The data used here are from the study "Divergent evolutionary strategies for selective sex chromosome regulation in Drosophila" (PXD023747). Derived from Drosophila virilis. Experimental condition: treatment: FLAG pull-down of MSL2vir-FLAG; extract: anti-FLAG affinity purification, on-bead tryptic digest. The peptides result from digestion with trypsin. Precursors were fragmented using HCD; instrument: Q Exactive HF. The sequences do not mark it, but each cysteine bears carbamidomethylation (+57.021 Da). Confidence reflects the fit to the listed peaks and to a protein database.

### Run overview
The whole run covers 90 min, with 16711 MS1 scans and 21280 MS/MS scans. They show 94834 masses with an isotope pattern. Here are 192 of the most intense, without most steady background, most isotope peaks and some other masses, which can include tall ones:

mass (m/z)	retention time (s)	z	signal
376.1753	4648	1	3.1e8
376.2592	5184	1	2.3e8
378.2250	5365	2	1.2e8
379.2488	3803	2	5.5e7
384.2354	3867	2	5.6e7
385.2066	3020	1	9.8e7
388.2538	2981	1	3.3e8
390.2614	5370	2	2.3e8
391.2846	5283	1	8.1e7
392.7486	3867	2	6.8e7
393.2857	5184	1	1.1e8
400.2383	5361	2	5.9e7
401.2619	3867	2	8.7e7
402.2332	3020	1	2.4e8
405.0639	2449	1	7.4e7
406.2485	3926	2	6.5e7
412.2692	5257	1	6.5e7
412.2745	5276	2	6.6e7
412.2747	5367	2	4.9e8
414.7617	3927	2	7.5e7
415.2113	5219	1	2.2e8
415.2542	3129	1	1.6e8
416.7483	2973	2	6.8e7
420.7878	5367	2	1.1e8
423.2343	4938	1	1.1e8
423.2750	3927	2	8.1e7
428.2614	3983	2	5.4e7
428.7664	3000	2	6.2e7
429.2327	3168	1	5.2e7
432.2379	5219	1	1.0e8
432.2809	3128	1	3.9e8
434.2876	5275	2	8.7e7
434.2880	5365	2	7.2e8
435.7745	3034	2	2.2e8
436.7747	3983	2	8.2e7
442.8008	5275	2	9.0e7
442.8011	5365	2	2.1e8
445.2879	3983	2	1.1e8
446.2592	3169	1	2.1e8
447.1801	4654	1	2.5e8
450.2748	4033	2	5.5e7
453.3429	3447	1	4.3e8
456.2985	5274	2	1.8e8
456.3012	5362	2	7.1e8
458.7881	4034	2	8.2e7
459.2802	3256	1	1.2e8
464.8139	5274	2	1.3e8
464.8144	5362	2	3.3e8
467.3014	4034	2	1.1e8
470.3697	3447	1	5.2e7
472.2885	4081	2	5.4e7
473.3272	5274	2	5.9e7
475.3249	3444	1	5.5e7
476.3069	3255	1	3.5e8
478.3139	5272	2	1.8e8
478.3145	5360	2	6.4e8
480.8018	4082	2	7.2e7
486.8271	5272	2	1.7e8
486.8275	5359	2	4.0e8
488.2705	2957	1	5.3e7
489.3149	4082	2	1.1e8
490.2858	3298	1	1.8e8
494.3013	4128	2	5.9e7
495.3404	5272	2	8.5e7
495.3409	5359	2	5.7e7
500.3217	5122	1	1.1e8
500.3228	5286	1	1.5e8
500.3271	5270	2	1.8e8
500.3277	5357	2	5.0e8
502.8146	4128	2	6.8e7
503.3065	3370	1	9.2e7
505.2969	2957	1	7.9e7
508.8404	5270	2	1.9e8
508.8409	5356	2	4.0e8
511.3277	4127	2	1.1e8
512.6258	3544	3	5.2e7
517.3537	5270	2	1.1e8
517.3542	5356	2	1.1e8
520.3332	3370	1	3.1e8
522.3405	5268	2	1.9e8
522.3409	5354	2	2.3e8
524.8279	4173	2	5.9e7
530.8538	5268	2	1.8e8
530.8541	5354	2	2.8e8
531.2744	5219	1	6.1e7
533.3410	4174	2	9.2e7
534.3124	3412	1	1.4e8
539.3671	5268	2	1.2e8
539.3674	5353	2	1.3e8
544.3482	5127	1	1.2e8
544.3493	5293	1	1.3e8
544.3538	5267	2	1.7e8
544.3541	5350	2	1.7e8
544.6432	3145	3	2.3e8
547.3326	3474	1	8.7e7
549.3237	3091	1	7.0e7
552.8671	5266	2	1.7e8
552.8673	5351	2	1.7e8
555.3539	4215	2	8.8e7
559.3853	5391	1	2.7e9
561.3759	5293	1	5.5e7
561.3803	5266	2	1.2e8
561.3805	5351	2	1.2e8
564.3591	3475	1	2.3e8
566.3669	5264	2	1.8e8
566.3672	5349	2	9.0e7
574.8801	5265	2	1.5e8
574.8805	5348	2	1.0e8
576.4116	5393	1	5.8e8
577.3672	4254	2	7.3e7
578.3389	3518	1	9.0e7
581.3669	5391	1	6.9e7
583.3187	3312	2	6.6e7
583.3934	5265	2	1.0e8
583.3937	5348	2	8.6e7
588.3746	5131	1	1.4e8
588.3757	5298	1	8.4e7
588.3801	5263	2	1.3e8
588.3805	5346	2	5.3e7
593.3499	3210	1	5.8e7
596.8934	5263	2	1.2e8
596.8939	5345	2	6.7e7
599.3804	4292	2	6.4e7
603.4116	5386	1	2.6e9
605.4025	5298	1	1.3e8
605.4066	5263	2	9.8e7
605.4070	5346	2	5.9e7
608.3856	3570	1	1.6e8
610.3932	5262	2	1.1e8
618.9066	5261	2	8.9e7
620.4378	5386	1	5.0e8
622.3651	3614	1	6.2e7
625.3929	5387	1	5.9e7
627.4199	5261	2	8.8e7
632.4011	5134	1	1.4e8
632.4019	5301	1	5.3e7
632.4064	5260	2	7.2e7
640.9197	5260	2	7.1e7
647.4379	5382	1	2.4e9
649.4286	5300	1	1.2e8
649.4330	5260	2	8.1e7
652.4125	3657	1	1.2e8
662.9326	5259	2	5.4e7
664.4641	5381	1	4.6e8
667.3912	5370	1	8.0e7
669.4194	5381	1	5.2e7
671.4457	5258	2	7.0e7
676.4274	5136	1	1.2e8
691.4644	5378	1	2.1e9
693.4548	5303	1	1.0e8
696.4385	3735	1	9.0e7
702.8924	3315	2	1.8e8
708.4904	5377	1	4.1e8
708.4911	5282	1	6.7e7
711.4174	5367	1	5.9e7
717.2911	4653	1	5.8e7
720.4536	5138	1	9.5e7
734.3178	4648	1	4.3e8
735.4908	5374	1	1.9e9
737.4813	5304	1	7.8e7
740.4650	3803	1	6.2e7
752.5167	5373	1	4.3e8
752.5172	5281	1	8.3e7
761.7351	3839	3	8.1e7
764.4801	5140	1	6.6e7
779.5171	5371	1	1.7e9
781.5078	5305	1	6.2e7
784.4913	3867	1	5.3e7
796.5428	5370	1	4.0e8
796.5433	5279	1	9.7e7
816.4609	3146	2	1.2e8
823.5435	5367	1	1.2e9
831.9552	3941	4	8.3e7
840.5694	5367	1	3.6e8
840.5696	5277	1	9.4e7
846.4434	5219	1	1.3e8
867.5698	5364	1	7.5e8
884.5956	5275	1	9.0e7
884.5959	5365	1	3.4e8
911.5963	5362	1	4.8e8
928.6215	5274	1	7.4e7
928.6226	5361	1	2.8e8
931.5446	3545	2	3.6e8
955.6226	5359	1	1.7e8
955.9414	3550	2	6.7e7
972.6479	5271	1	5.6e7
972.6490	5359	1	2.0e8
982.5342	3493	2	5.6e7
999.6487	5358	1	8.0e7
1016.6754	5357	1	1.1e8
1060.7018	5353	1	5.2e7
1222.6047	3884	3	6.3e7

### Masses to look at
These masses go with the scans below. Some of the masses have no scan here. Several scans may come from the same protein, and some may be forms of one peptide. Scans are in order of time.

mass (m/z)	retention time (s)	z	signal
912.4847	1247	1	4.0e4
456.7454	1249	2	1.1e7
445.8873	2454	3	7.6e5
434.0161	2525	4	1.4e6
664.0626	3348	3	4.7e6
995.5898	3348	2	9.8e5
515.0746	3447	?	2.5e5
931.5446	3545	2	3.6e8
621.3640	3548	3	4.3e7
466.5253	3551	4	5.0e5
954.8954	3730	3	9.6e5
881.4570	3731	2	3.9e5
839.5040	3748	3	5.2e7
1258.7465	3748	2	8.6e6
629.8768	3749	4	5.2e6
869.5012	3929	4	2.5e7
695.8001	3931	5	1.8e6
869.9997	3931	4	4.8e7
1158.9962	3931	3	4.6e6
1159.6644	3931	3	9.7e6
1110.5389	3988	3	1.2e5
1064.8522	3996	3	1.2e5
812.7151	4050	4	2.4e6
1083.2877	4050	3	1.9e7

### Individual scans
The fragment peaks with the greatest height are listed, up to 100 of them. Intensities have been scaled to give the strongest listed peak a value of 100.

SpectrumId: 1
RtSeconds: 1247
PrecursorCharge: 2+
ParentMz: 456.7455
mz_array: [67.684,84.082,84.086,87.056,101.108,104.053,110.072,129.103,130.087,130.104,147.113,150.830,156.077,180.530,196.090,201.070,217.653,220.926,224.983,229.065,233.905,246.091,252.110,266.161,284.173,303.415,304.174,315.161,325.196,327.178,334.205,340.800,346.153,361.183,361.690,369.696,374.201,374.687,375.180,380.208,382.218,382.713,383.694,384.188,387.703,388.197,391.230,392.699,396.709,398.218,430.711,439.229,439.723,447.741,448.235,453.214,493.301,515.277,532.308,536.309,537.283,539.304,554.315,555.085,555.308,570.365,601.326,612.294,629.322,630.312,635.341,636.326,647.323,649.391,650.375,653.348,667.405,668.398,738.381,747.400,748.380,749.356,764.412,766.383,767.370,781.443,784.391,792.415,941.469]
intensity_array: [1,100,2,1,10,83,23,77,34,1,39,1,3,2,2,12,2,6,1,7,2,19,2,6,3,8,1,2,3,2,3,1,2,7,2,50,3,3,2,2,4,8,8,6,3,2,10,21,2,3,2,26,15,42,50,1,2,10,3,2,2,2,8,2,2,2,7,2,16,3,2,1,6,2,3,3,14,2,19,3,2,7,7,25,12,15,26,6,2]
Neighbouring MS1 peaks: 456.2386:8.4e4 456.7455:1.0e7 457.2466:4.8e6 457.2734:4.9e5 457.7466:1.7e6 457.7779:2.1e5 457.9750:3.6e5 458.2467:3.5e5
Ions assigned:
- y1+, 147.113
- y2+, 284.173
- y3+, 398.218
- y4+, 554.315
- y5+, 667.405
- y5++, 334.205
- y6+, 781.443
- y6++, 391.230
- b2+, 246.091
- b4+, 515.277
- b5+, 629.322
- b5++, 315.161
- b6+, 766.383
- b6++, 383.694
- y1-H2O+, 129.103
- y1-NH3+, 130.087
- y2-H2O+, 266.161
- y3-H2O+, 380.208
- y4-H2O+, 536.309
- y4-NH3+, 537.283
- y5-NH3+, 650.375
- y6-NH3+, 764.412
- y6-NH3++, 382.713
- b2-NH3+, 229.065
- b5-NH3+, 612.294
- b6-H2O+, 748.380
- b6-NH3+, 749.356
- b6-H2O++, 374.687
- b6-NH3++, 375.180
- a5+, 601.326
- a6+, 738.381
- precursor-H2O++, 447.741
- precursor-NH3++, 448.235
- internal NH, 252.110
- K-NH3 immonium, 84.082
- N immonium, 87.056
- K immonium, 101.108
- M immonium, 104.053
- H immonium, 110.072
- y1-H2O+ iso1, 130.104
Putative IDs:
  MNLRNHK [0.99]
Source protein: Msl-2, isoform A (Dvir\msl-2, B4LSG7)

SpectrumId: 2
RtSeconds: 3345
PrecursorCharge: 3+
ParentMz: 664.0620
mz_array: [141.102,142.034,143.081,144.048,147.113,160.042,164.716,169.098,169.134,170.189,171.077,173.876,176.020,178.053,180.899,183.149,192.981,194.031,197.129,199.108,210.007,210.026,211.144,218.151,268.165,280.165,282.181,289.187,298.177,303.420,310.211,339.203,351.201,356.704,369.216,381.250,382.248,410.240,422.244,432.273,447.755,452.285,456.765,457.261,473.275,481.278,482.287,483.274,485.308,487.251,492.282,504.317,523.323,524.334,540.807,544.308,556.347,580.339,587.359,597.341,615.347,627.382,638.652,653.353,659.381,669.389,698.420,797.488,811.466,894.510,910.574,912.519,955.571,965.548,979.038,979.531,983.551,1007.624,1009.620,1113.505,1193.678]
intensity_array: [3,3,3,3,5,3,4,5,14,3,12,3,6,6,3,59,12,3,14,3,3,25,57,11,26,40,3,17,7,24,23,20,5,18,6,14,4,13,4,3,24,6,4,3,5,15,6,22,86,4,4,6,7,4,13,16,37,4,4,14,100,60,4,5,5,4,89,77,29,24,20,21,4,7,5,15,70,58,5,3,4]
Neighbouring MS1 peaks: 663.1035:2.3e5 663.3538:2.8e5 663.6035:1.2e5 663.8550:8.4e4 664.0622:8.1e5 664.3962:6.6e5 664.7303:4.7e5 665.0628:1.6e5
Ions assigned:
- y1+, 147.113
- y2+, 218.151
- y3+, 289.187
- y5+, 485.308
- y6+, 556.347
- y7+, 627.382
- y8+, 698.420
- y9+, 797.488
- y10+, 910.574
- y11+, 1007.624
- y11++, 504.317
- b5+, 473.275
- b6+, 544.308
- b7+, 615.347
- b8++, 356.704
- b9+, 811.466
- b10+, 912.519
- b10++, 456.765
- b11+, 983.551
- b11++, 492.282
- b12++, 540.807
- b13+, 1193.678
- b10-H2O+, 894.510
- b10-H2O++, 447.755
- b11-H2O+, 965.548
- b11-H2O++, 483.274
- internal AP-CO, 141.102
- internal AA, 143.081
- internal AP, 169.098
- internal PV-CO, 169.134
- internal PL-CO, 183.149
- internal PV, 197.129
- internal PL, 211.144
- internal APV, 268.165
- internal PVT-H2O, 280.165
- internal APL, 282.181
- internal PVT, 298.177
- internal PLV, 310.211
- internal AAPV, 339.203
- internal APVT, 369.216
- internal APLV, 381.250
- internal PLVAA, 452.285
- internal PLVAAA, 523.323
Putative IDs:
  KATTAAAPVTAPLVAAAPVAAK [0.99]
Source protein: Msl-2, isoform A (Dvir\msl-2, B4LSG7)

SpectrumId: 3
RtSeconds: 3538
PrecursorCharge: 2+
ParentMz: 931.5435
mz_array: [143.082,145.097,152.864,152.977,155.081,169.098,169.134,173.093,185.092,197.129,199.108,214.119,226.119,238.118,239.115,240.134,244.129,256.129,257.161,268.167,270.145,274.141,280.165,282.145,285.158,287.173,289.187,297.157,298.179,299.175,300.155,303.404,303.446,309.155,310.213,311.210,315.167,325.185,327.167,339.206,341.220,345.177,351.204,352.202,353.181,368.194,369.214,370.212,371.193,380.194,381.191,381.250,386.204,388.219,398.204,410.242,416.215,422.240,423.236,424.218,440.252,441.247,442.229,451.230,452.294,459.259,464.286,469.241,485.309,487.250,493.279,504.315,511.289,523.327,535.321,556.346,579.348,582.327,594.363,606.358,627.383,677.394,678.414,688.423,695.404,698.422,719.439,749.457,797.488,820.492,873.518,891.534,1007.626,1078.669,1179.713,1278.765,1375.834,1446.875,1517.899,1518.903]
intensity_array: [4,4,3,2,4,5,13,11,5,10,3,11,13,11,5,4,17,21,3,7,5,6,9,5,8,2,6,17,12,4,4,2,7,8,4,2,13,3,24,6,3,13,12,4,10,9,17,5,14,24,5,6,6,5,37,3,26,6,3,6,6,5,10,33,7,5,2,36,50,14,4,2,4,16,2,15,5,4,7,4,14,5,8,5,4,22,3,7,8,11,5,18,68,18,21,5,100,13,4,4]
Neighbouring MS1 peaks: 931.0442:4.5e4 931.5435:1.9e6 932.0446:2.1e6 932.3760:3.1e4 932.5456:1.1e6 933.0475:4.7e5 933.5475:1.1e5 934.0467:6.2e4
Relative to scan 2, this peptide measures about 128.09 Da lighter. The peaks in common include that scan's y3+, y5+, y6+, y7+, y8+, y9+, y11+ and y11++. Moved by the same mass: scan 2's b5+ to 345.177 (b4+ here), b6+ to 416.215 (b5+ here), b7+ to 487.250 (b6+ here).
Ions assigned:
- y3+, 289.187
- y5+, 485.309
- y6+, 556.346
- y7+, 627.383
- y8+, 698.422
- y9+, 797.488
- y11+, 1007.626
- y11++, 504.315
- y12+, 1078.669
- y13+, 1179.713
- y15+, 1375.834
- y15++, 688.423
- y16+, 1446.875
- y17+, 1517.899
- b2+, 173.093
- b3+, 274.141
- b4+, 345.177
- b5+, 416.215
- b6+, 487.250
- b2-H2O+, 155.081
- b3-H2O+, 256.129
- b4-H2O+, 327.167
- b5-H2O+, 398.204
- b6-H2O+, 469.241
- a2+, 145.097
- a5+, 388.219
- a6+, 459.259
- internal AA, 143.082
- internal AP, 169.098
- internal PV-CO, 169.134
- internal PV, 197.129
- internal AAA, 214.119
- internal TAA-H2O, 226.119
- internal AAP, 240.134
- internal TAA, 244.129
- internal APV, 268.167
- internal TAP, 270.145
- internal PVT-H2O, 280.165
- internal PVT, 298.179
- internal PLV, 310.213
- internal TAAA, 315.167
- internal AAPV, 339.206
- internal APVT, 369.214
- internal APLV, 381.250
- internal PLVAAA, 523.327
- internal PVTAPL, 579.348
- y17+ iso1, 1518.903
Putative IDs:
  ATTAAAPVTAPLVAAAPVAAK [0.99]
Source protein: Msl-2, isoform A (Dvir\msl-2, B4LSG7)

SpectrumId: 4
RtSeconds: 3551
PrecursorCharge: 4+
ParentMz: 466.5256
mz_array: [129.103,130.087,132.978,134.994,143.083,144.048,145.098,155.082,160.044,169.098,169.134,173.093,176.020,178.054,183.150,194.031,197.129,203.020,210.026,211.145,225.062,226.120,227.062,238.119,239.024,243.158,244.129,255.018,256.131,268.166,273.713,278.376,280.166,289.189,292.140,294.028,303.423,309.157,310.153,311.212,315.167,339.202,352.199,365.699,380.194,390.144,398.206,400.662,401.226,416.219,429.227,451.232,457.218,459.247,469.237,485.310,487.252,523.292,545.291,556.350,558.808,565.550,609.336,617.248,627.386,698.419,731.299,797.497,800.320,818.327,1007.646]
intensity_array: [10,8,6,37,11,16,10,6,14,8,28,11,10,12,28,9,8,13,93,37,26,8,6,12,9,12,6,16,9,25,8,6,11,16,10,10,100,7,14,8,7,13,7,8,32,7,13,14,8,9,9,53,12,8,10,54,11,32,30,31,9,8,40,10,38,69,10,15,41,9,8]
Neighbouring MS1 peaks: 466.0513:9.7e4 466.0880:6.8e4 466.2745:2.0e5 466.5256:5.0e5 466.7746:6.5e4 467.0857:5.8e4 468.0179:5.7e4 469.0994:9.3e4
Ions assigned:
- y3+, 289.189
- y3++, 145.098
- y5+, 485.310
- y5++, 243.158
- y6+, 556.350
- y7+, 627.386
- y8+, 698.419
- y9+, 797.497
- y11+, 1007.646
- b2+, 173.093
- b5+, 416.219
- b6+, 487.252
- y1-H2O+, 129.103
- y1-NH3+, 130.087
- b2-H2O+, 155.082
- b3-H2O+, 256.131
- b5-H2O+, 398.206
- b6-H2O+, 469.237
- internal TAA-H2O, 226.120
- internal TAA, 244.129
- internal APV, 268.166
- internal TAAA, 315.167
- internal AAPV, 339.202
Putative IDs:
  ATTAAAPVTAPLVAAAPVAAK with an M+1 precursor [0.90]
Source protein: Msl-2, isoform A (Dvir\msl-2, B4LSG7)

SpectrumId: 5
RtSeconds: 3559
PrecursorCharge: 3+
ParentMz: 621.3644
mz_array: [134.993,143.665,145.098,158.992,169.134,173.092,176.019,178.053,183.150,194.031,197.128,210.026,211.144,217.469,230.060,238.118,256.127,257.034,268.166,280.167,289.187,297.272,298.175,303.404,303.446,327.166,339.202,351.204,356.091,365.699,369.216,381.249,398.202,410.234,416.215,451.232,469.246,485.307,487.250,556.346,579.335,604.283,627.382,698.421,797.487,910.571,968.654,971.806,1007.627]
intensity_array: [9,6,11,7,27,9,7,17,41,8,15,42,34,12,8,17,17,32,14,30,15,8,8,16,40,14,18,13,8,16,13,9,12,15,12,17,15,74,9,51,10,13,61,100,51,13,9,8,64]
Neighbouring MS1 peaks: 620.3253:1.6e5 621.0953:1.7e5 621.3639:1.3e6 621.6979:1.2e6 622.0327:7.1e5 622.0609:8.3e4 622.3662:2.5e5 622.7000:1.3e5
Same neutral mass as scan 3, at another charge and at about the same time. Shared peaks include that scan's b6+, y3+, y5+, y6+, y7+, y8+, y9+ and y11+.
Ions assigned:
- y3+, 289.187
- y3++, 145.098
- y5+, 485.307
- y6+, 556.346
- y7+, 627.382
- y8+, 698.421
- y9+, 797.487
- y10+, 910.571
- y11+, 1007.627
- b2+, 173.092
- b5+, 416.215
- b6+, 487.250
- b3-H2O+, 256.127
- b4-H2O+, 327.166
- b5-H2O+, 398.202
- b6-H2O+, 469.246
- internal PV-CO, 169.134
- internal PL-CO, 183.150
- internal PV, 197.128
- internal PL, 211.144
- internal APV, 268.166
- internal PVT-H2O, 280.167
- internal PVT, 298.175
- internal AAPV, 339.202
- internal APVT, 369.216
- internal APLV, 381.249
Putative IDs:
  ATTAAAPVTAPLVAAAPVAAK [0.99]
Source protein: Msl-2, isoform A (Dvir\msl-2, B4LSG7)

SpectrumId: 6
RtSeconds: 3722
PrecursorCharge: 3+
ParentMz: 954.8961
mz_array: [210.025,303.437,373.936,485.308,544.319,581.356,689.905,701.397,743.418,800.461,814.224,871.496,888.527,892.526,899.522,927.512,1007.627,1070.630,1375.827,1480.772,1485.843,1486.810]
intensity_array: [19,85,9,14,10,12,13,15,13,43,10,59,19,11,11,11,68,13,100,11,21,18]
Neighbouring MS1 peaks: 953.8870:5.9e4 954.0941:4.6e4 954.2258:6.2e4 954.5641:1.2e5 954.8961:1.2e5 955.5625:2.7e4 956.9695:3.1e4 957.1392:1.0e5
Ions assigned:
- y5+, 485.308
- y11+, 1007.627
- y15+, 1375.827
- b7+, 701.397
- b8+, 800.461
- b9+, 871.496
- b11+, 1070.630
- b16+, 1485.843
- b16++, 743.418
- b20++, 927.512
- y13-H2O++, 581.356
Putative IDs:
  STRAATLVAKATTAAAPVTAPLVAAAPVAAK with an M+2 precursor [0.60]
Source protein: Msl-2, isoform A (Dvir\msl-2, B4LSG7), if the peptide is right

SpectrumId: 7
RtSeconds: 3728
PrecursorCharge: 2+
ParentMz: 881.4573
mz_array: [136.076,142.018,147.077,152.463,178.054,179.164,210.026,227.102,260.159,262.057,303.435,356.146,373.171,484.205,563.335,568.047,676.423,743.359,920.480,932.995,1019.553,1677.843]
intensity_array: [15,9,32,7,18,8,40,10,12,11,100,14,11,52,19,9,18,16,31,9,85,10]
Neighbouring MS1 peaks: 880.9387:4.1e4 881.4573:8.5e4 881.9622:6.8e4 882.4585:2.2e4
Ions assigned:
- y1+, 147.077
- y2+, 260.159
- y6+, 743.359
- b5+, 563.335
- b6+, 676.423
- b8+, 920.480
- b9+, 1019.553
- internal PEE, 356.146
- internal PEEQ, 484.205
Putative IDs:
  HAQLLLEDVPEEQLQ [0.90]
Source protein: Msl-2, isoform A (Dvir\msl-2, B4LSG7)

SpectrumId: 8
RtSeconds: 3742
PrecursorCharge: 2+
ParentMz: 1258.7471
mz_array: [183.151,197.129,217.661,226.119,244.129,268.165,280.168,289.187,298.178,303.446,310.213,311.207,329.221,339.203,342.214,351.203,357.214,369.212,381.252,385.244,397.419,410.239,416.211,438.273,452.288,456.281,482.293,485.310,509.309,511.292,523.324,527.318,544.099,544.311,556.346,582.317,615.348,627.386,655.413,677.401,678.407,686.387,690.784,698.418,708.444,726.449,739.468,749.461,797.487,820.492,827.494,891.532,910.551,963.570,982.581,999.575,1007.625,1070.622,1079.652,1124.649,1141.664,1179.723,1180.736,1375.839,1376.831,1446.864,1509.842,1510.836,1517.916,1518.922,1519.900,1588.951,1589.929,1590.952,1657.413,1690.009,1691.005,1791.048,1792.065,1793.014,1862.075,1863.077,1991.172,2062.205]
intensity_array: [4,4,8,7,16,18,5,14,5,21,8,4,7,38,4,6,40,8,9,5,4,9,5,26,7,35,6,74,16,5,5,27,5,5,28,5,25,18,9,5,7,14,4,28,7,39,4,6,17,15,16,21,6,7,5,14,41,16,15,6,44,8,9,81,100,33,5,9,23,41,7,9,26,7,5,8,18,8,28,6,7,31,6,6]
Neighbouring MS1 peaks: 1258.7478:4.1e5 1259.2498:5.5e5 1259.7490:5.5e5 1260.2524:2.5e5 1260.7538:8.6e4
Compared with scan 2, the neutral mass is about 526.32 Da heavier. Shared peaks include scan 2's y3+, y5+, y6+, y7+, y8+, y9+ and y11+. Moved by the same mass: that scan's b5+ to 999.575 (b11+ here), b6+ to 1070.622 (b12+ here), b7+ to 1141.664 (b13+ here), b11+ to 1509.842 (b17+ here).
Ions assigned:
- y3+, 289.187
- y5+, 485.310
- y6+, 556.346
- y7+, 627.386
- y8+, 698.418
- y9+, 797.487
- y11+, 1007.625
- y13+, 1179.723
- y15+, 1375.839
- y16+, 1446.864
- y17+, 1517.916
- y18+, 1588.951
- y19+, 1690.009
- y20+, 1791.048
- y21+, 1862.075
- b3+, 244.129
- b4+, 357.214
- b5+, 456.281
- b6+, 527.318
- b7+, 655.413
- b8+, 726.449
- b9+, 827.494
- b11+, 999.575
- b12+, 1070.622
- b13+, 1141.664
- b17+, 1509.842
- b3-H2O+, 226.119
- b4-H2O+, 339.203
- b5-H2O+, 438.273
- b6-H2O+, 509.309
- b8-H2O+, 708.444
- b10-H2O+, 910.551
- b13-NH3+, 1124.649
- a4+, 329.221
- internal PV, 197.129
- internal APV, 268.165
- internal PVT-H2O, 280.168
- internal PVT, 298.178
- internal PLV, 310.213
- internal APVT, 369.212
- internal APLV, 381.252
- internal ATLV, 385.244
- internal PLVAA, 452.288
- internal PLVAAA, 523.324
- y13+ iso1, 1180.736
- y15+ iso1, 1376.831
- b17+ iso1, 1510.836
- y17+ iso1, 1518.922
Putative IDs:
  AATLVAKATTAAAPVTAPLVAAAPVAAK [0.99]
Source protein: Msl-2, isoform A (Dvir\msl-2, B4LSG7)

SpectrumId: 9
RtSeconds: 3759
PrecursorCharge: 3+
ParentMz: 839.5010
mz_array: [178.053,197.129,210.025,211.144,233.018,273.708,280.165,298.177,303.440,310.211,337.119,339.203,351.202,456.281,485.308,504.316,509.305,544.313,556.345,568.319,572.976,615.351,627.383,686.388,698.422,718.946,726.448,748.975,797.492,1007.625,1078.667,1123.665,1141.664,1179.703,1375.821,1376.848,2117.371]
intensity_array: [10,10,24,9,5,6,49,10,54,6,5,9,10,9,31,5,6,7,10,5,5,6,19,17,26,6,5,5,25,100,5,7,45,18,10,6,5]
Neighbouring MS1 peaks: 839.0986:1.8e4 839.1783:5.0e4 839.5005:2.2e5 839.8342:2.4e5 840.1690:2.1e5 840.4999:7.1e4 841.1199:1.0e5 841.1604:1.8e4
Same neutral mass as scan 8, at another charge and at about the same time. Recurring here: that scan's y5+, y6+, y7+, y8+, y9+, y11+, y13+ and y15+.
Ions assigned:
- y5+, 485.308
- y6+, 556.345
- y7+, 627.383
- y8+, 698.422
- y9+, 797.492
- y11+, 1007.625
- y11++, 504.316
- y12+, 1078.667
- y13+, 1179.703
- y15+, 1375.821
- b5+, 456.281
- b8+, 726.448
- b13+, 1141.664
- b4-H2O+, 339.203
- b6-H2O+, 509.305
- b13-H2O+, 1123.665
- internal PV, 197.129
- internal PL, 211.144
- internal PVT-H2O, 280.165
- internal PVT, 298.177
- internal PLV, 310.211
Putative IDs:
  AATLVAKATTAAAPVTAPLVAAAPVAAK [0.90]
Source protein: Msl-2, isoform A (Dvir\msl-2, B4LSG7)

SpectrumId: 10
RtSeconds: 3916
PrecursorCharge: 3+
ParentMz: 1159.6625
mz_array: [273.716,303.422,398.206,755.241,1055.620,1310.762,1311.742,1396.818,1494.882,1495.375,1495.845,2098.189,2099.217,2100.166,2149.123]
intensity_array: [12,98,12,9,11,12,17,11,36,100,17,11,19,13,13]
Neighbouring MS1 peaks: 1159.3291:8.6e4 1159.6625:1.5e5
Ions assigned:
- y10+, 1055.620
- y21+, 2098.189
- y27++, 1310.762
- y29++, 1396.818
- y31++, 1494.882
- b5-H2O+, 398.206
- y31++ iso1, 1495.375
Putative IDs:
  ATTAAAPVTAPLVAAAPVAAKATVSAFPVTSTPVKAR with an M+2 precursor [0.60]
Source protein: Msl-2, isoform A (Dvir\msl-2, B4LSG7), if the peptide is right

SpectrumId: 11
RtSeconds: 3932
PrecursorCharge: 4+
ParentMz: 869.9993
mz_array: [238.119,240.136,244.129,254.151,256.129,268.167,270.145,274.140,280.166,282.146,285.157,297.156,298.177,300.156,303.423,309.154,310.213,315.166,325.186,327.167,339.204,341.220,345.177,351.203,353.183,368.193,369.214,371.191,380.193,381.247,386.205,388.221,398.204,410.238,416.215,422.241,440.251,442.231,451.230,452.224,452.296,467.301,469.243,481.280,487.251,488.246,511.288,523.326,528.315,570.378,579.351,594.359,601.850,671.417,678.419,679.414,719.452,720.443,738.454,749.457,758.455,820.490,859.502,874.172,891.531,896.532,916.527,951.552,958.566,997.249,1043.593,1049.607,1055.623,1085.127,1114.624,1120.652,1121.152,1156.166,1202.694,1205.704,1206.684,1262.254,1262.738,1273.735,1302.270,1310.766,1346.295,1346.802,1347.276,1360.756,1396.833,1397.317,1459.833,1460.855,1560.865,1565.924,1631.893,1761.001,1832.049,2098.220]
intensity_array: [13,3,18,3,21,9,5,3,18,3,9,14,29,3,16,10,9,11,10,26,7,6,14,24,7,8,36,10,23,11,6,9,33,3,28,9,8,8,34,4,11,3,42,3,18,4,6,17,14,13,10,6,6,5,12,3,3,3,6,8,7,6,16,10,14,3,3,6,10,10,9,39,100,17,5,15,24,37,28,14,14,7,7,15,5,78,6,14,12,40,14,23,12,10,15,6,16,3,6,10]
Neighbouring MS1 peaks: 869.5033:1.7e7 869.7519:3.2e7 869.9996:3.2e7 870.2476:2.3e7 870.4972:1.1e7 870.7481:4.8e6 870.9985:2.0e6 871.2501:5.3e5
Ions assigned:
- y5+, 570.378
- y6+, 671.417
- y7+, 758.455
- y8+, 859.502
- y9+, 958.566
- y10+, 1055.623
- y10++, 528.315
- y11+, 1202.694
- y11++, 601.850
- y12+, 1273.735
- y13+, 1360.756
- y14+, 1459.833
- y15+, 1560.865
- y16+, 1631.893
- y19++, 951.552
- y21+, 2098.220
- y21++, 1049.607
- y22++, 1085.127
- y23++, 1120.652
- y24++, 1156.166
- y25++, 1205.704
- y26++, 1262.254
- y27++, 1310.766
- y27+++, 874.172
- y28++, 1346.295
- y33++, 1565.924
- b3+, 274.140
- b4+, 345.177
- b5+, 416.215
- b6+, 487.251
- y27-NH3++, 1302.270
- b3-H2O+, 256.129
- b4-H2O+, 327.167
- b5-H2O+, 398.204
- b6-H2O+, 469.243
- a5+, 388.221
- internal AAP, 240.136
- internal TAA, 244.129
- internal APV, 268.167
- internal TAP, 270.145
- internal PVT-H2O, 280.166
- internal PVT, 298.177
- internal PLV, 310.213
- internal TAAA, 315.166
- internal AAPV, 339.204
- internal APVT, 369.214
- internal PVAAK, 467.301
- internal PLVAAA, 523.326
- internal PVTAPL, 579.351
- y23++ iso1, 1121.152
- y28++ iso1, 1346.802
Putative IDs:
  ATTAAAPVTAPLVAAAPVAAKATVSAFPVTSTPVKAR with an M+2 precursor [0.99]
Source protein: Msl-2, isoform A (Dvir\msl-2, B4LSG7)

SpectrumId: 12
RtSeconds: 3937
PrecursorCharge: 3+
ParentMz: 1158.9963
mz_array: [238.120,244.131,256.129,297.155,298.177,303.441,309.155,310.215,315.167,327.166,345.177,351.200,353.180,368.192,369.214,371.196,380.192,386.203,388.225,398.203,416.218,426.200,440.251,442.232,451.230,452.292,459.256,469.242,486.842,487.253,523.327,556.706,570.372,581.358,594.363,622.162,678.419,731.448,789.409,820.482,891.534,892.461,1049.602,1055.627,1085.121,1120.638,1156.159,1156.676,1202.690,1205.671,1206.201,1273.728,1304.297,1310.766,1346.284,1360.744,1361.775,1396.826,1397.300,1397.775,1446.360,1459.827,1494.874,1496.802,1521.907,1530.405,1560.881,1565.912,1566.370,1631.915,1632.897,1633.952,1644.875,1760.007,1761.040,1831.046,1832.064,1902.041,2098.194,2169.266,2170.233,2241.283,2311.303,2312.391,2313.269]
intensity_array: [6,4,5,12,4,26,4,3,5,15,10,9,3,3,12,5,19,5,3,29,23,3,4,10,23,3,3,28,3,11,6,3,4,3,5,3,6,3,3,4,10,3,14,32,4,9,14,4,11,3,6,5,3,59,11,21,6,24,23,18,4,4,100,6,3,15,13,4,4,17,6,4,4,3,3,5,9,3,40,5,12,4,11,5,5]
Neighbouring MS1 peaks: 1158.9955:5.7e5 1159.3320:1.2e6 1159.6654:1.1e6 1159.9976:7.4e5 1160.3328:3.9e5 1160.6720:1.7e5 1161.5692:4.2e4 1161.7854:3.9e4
Against scan 3, this peptide measures about 1612.89 Da heavier. The peaks in common include that scan's b4+, b5+ and b6+. Shifted by that mass, divided by the ion's charge: that scan's y5+ to 2098.194 (y21+ here), y6+ to 2169.266 (y22+ here), y8+ to 2311.303 (y24+ here), y11++ to 1310.766 (y27++ here), y15++ to 1494.874 (y31++ here).
Ions assigned:
- y5+, 570.372
- y10+, 1055.627
- y11+, 1202.690
- y12+, 1273.728
- y13+, 1360.744
- y14+, 1459.827
- y15+, 1560.881
- y16+, 1631.915
- y17+, 1760.007
- y18+, 1831.046
- y21+, 2098.194
- y21++, 1049.602
- y22+, 2169.266
- y22++, 1085.121
- y23++, 1120.638
- y24+, 2311.303
- y24++, 1156.159
- y27++, 1310.766
- y28++, 1346.284
- y29++, 1396.826
- y30++, 1446.360
- y31++, 1494.874
- y32++, 1530.405
- y33++, 1565.912
- b4+, 345.177
- b5+, 416.218
- b6+, 487.253
- b3-H2O+, 256.129
- b4-H2O+, 327.166
- b5-H2O+, 398.203
- b6-H2O+, 469.242
- a6+, 459.256
- internal TAA, 244.131
- internal PVT, 298.177
- internal PLV, 310.215
- internal TAAA, 315.167
- internal APVT, 369.214
- internal PLVAAA, 523.327
- y18+ iso1, 1832.064
Putative IDs:
  ATTAAAPVTAPLVAAAPVAAKATVSAFPVTSTPVKAR [0.99]
Source protein: Msl-2, isoform A (Dvir\msl-2, B4LSG7)

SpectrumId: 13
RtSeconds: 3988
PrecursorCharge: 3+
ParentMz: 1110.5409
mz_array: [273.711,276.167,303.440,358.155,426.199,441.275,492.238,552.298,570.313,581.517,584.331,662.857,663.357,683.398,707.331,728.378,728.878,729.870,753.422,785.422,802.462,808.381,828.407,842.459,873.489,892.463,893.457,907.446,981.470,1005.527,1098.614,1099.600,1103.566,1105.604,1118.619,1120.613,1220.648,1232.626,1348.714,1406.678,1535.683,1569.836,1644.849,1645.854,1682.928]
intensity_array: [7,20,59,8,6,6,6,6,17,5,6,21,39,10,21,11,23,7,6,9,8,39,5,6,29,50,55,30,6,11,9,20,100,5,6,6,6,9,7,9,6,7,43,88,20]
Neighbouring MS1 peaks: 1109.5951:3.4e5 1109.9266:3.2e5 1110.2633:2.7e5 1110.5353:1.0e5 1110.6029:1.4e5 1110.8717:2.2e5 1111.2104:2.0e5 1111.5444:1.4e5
Ions assigned:
- y2+, 276.167
- y4+, 492.238
- y6+, 707.331
- y7+, 808.381
- y8+, 907.446
- y10+, 1103.566
- y10++, 552.298
- y11+, 1232.626
- y13+, 1406.678
- b5+, 584.331
- b6+, 683.398
- b14-H2O+, 1645.854
Putative IDs:
  LLLEDVPEEQLQQQMESSEPVVTSQTDTR [0.90]
Source protein: Msl-2, isoform A (Dvir\msl-2, B4LSG7)

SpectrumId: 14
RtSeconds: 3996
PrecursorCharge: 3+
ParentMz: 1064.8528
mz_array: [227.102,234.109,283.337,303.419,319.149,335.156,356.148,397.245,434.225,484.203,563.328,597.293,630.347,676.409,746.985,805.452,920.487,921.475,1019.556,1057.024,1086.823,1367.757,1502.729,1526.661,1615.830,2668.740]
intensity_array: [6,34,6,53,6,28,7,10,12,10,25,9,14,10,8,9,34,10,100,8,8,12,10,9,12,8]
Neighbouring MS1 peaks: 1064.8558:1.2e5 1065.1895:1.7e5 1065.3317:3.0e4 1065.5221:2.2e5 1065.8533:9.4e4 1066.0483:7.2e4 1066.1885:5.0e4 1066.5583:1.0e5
Against scan 7, this peptide measures about 1430.64 Da heavier. The peaks in common include that scan's b5+, b6+, b8+ and b9+.
Ions assigned:
- y2+, 234.109
- y3+, 335.156
- y4+, 434.225
- y6+, 630.347
- b5+, 563.328
- b6+, 676.409
- b7+, 805.452
- b8+, 920.487
- b9+, 1019.556
- b13+, 1502.729
- b14+, 1615.830
- b3-H2O+, 319.149
- b18-H2O++, 1057.024
- internal PE, 227.102
- internal PVVT, 397.245
- internal PEEQ, 484.203
Putative IDs:
  HAQLLLEDVPEEQLQQQMESSEPVVTSQ [0.90]
Source protein: Msl-2, isoform A (Dvir\msl-2, B4LSG7)

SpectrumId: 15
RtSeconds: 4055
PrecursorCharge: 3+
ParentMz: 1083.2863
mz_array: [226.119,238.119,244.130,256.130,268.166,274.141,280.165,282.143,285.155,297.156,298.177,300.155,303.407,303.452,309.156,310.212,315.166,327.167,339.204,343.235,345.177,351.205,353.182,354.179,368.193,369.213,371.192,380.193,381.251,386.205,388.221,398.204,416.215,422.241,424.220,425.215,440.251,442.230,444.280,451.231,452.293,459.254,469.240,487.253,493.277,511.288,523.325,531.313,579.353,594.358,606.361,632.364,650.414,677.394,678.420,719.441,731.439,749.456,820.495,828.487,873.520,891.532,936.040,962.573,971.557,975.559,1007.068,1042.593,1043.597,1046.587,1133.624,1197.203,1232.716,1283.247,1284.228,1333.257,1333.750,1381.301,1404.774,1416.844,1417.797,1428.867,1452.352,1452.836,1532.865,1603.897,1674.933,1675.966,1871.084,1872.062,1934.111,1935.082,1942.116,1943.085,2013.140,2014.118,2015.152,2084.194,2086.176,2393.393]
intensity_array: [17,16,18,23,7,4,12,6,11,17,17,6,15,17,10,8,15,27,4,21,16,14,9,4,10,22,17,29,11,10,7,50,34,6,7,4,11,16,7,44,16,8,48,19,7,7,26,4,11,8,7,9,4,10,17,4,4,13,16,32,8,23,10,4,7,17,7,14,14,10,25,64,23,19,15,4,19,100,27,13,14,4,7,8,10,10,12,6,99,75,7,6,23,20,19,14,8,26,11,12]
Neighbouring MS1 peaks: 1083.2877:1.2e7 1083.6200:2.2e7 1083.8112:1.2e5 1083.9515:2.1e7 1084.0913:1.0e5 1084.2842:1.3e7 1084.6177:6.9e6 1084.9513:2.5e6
Relative to scan 12, this peptide measures about 227.13 Da lighter. Recurring here: scan 12's b4+, b5+ and b6+. Shifted by that mass: scan 12's y5+ to 343.235 (y3+ here), y10+ to 828.487 (y8+ here), y11+ to 975.559 (y9+ here), y12+ to 1046.587 (y10+ here), y13+ to 1133.624 (y11+ here).
Ions assigned:
- y3+, 343.235
- y4+, 444.280
- y5+, 531.313
- y6+, 632.364
- y7+, 731.439
- y8+, 828.487
- y9+, 975.559
- y10+, 1046.587
- y11+, 1133.624
- y13+, 1333.750
- y14+, 1404.774
- y15+, 1532.865
- y16+, 1603.897
- y17+, 1674.933
- y19+, 1871.084
- y19++, 936.040
- y20+, 1942.116
- y20++, 971.557
- y21+, 2013.140
- y21++, 1007.068
- y22+, 2084.194
- y22++, 1042.593
- y25+, 2393.393
- y25++, 1197.203
- y26++, 1232.716
- y27++, 1283.247
- y29++, 1381.301
- y31++, 1452.352
- b3+, 274.141
- b4+, 345.177
- b5+, 416.215
- b6+, 487.253
- b3-H2O+, 256.130
- b4-H2O+, 327.167
- b5-H2O+, 398.204
- b6-H2O+, 469.240
- a5+, 388.221
- internal TAA-H2O, 226.119
- internal TAA, 244.130
- internal APV, 268.166
- internal PVT-H2O, 280.165
- internal PVT, 298.177
- internal PLV, 310.212
- internal TAAA, 315.166
- internal AAPV, 339.204
- internal APVT, 369.213
- internal APLV, 381.251
- internal PLVAAA, 523.325
- internal PVTAPL, 579.353
Putative IDs:
  ATTAAAPVTAPLVAAAPVAAKATVSAFPVTSTPVK [0.99]
Source protein: Msl-2, isoform A (Dvir\msl-2, B4LSG7)

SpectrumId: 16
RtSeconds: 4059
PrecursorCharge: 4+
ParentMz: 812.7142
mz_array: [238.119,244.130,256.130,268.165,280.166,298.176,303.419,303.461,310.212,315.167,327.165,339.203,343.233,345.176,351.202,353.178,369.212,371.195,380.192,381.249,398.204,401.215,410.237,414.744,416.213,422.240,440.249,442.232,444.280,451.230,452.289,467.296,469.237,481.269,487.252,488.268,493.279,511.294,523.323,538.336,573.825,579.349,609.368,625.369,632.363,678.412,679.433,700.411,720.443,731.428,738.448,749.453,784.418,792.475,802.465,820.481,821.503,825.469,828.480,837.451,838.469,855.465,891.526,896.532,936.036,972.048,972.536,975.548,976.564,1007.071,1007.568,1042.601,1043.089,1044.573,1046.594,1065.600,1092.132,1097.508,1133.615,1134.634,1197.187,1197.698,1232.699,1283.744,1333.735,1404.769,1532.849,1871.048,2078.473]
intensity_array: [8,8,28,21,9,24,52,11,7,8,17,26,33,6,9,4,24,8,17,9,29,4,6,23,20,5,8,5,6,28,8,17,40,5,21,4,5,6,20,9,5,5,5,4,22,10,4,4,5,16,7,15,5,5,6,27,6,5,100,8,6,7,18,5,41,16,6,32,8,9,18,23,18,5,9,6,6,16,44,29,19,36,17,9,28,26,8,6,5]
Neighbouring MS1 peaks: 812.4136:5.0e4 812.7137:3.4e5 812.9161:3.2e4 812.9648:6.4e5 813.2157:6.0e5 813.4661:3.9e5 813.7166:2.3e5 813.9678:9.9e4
The same neutral mass as scan 15, in a different charge state and at about the same time. Recurring here: scan 15's y13+, y14+, y15+, y19+, y19++, y21++, y22++ and y25++.
Ions assigned:
- y3+, 343.233
- y4+, 444.280
- y6+, 632.363
- y7+, 731.428
- y8+, 828.480
- y8++, 414.744
- y9+, 975.548
- y10+, 1046.594
- y11+, 1133.615
- y12+, 1232.699
- y13+, 1333.735
- y14+, 1404.769
- y15+, 1532.849
- y16++, 802.465
- y19+, 1871.048
- y19++, 936.036
- y21++, 1007.071
- y22++, 1042.601
- y23++, 1092.132
- y25++, 1197.187
- b4+, 345.176
- b5+, 416.213
- b6+, 487.252
- b9+, 784.418
- b10+, 855.465
- b12+, 1065.600
- b3-H2O+, 256.130
- b4-H2O+, 327.165
- b5-H2O+, 398.204
- b6-H2O+, 469.237
- b10-H2O+, 837.451
- internal TAA, 244.130
- internal APV, 268.165
- internal PVT-H2O, 280.166
- internal PVT, 298.176
- internal PLV, 310.212
- internal TAAA, 315.167
- internal AAPV, 339.203
- internal APVT, 369.212
- internal APLV, 381.249
- internal PLVAA, 452.289
- internal PVAAK, 467.296
- internal PLVAAA, 523.323
- internal PVAAKA, 538.336
- internal PVTAPL, 579.349
- y21++ iso1, 1007.568
- y25++ iso1, 1197.698
Putative IDs:
  ATTAAAPVTAPLVAAAPVAAKATVSAFPVTSTPVK [0.99]
Source protein: Msl-2, isoform A (Dvir\msl-2, B4LSG7)

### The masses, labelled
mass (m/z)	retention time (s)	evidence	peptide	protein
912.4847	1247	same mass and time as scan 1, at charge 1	MNLRNHK	Dvir\msl-2
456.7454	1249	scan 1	MNLRNHK	Dvir\msl-2
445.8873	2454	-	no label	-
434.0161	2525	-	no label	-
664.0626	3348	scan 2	KATTAAAPVTAPLVAAAPVAAK	Dvir\msl-2
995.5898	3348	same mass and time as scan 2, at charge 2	KATTAAAPVTAPLVAAAPVAAK	Dvir\msl-2
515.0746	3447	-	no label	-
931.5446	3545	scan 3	ATTAAAPVTAPLVAAAPVAAK	Dvir\msl-2
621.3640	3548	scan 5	ATTAAAPVTAPLVAAAPVAAK	Dvir\msl-2
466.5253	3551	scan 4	ATTAAAPVTAPLVAAAPVAAK with an M+1 precursor	Dvir\msl-2
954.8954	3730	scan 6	STRAATLVAKATTAAAPVTAPLVAAAPVAAK with an M+2 precursor (uncertain)	Dvir\msl-2, if the peptide is right
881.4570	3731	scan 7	HAQLLLEDVPEEQLQ	Dvir\msl-2
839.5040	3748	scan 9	AATLVAKATTAAAPVTAPLVAAAPVAAK	Dvir\msl-2
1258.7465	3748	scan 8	AATLVAKATTAAAPVTAPLVAAAPVAAK	Dvir\msl-2
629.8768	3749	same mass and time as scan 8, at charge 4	AATLVAKATTAAAPVTAPLVAAAPVAAK	Dvir\msl-2
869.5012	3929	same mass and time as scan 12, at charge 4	ATTAAAPVTAPLVAAAPVAAKATVSAFPVTSTPVKAR	Dvir\msl-2
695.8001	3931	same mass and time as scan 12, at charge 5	ATTAAAPVTAPLVAAAPVAAKATVSAFPVTSTPVKAR	Dvir\msl-2
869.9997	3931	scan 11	ATTAAAPVTAPLVAAAPVAAKATVSAFPVTSTPVKAR with an M+2 precursor	Dvir\msl-2
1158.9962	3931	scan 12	ATTAAAPVTAPLVAAAPVAAKATVSAFPVTSTPVKAR	Dvir\msl-2
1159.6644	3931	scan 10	ATTAAAPVTAPLVAAAPVAAKATVSAFPVTSTPVKAR with an M+2 precursor (uncertain)	Dvir\msl-2, if the peptide is right
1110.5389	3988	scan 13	LLLEDVPEEQLQQQMESSEPVVTSQTDTR	Dvir\msl-2
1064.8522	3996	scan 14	HAQLLLEDVPEEQLQQQMESSEPVVTSQ	Dvir\msl-2
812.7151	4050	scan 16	ATTAAAPVTAPLVAAAPVAAKATVSAFPVTSTPVK	Dvir\msl-2
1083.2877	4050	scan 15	ATTAAAPVTAPLVAAAPVAAKATVSAFPVTSTPVK	Dvir\msl-2

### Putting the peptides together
- Scans 1, 2, 3, 4, 5, 7, 8, 9, 11, 12, 13, 14, 15 and 16: 9 peptides of Msl-2, isoform A (Dvir\msl-2, B4LSG7). These scans cover residues 335-373 and 458-501 of its 812 residues. Scans 6 and 10 may belong here too.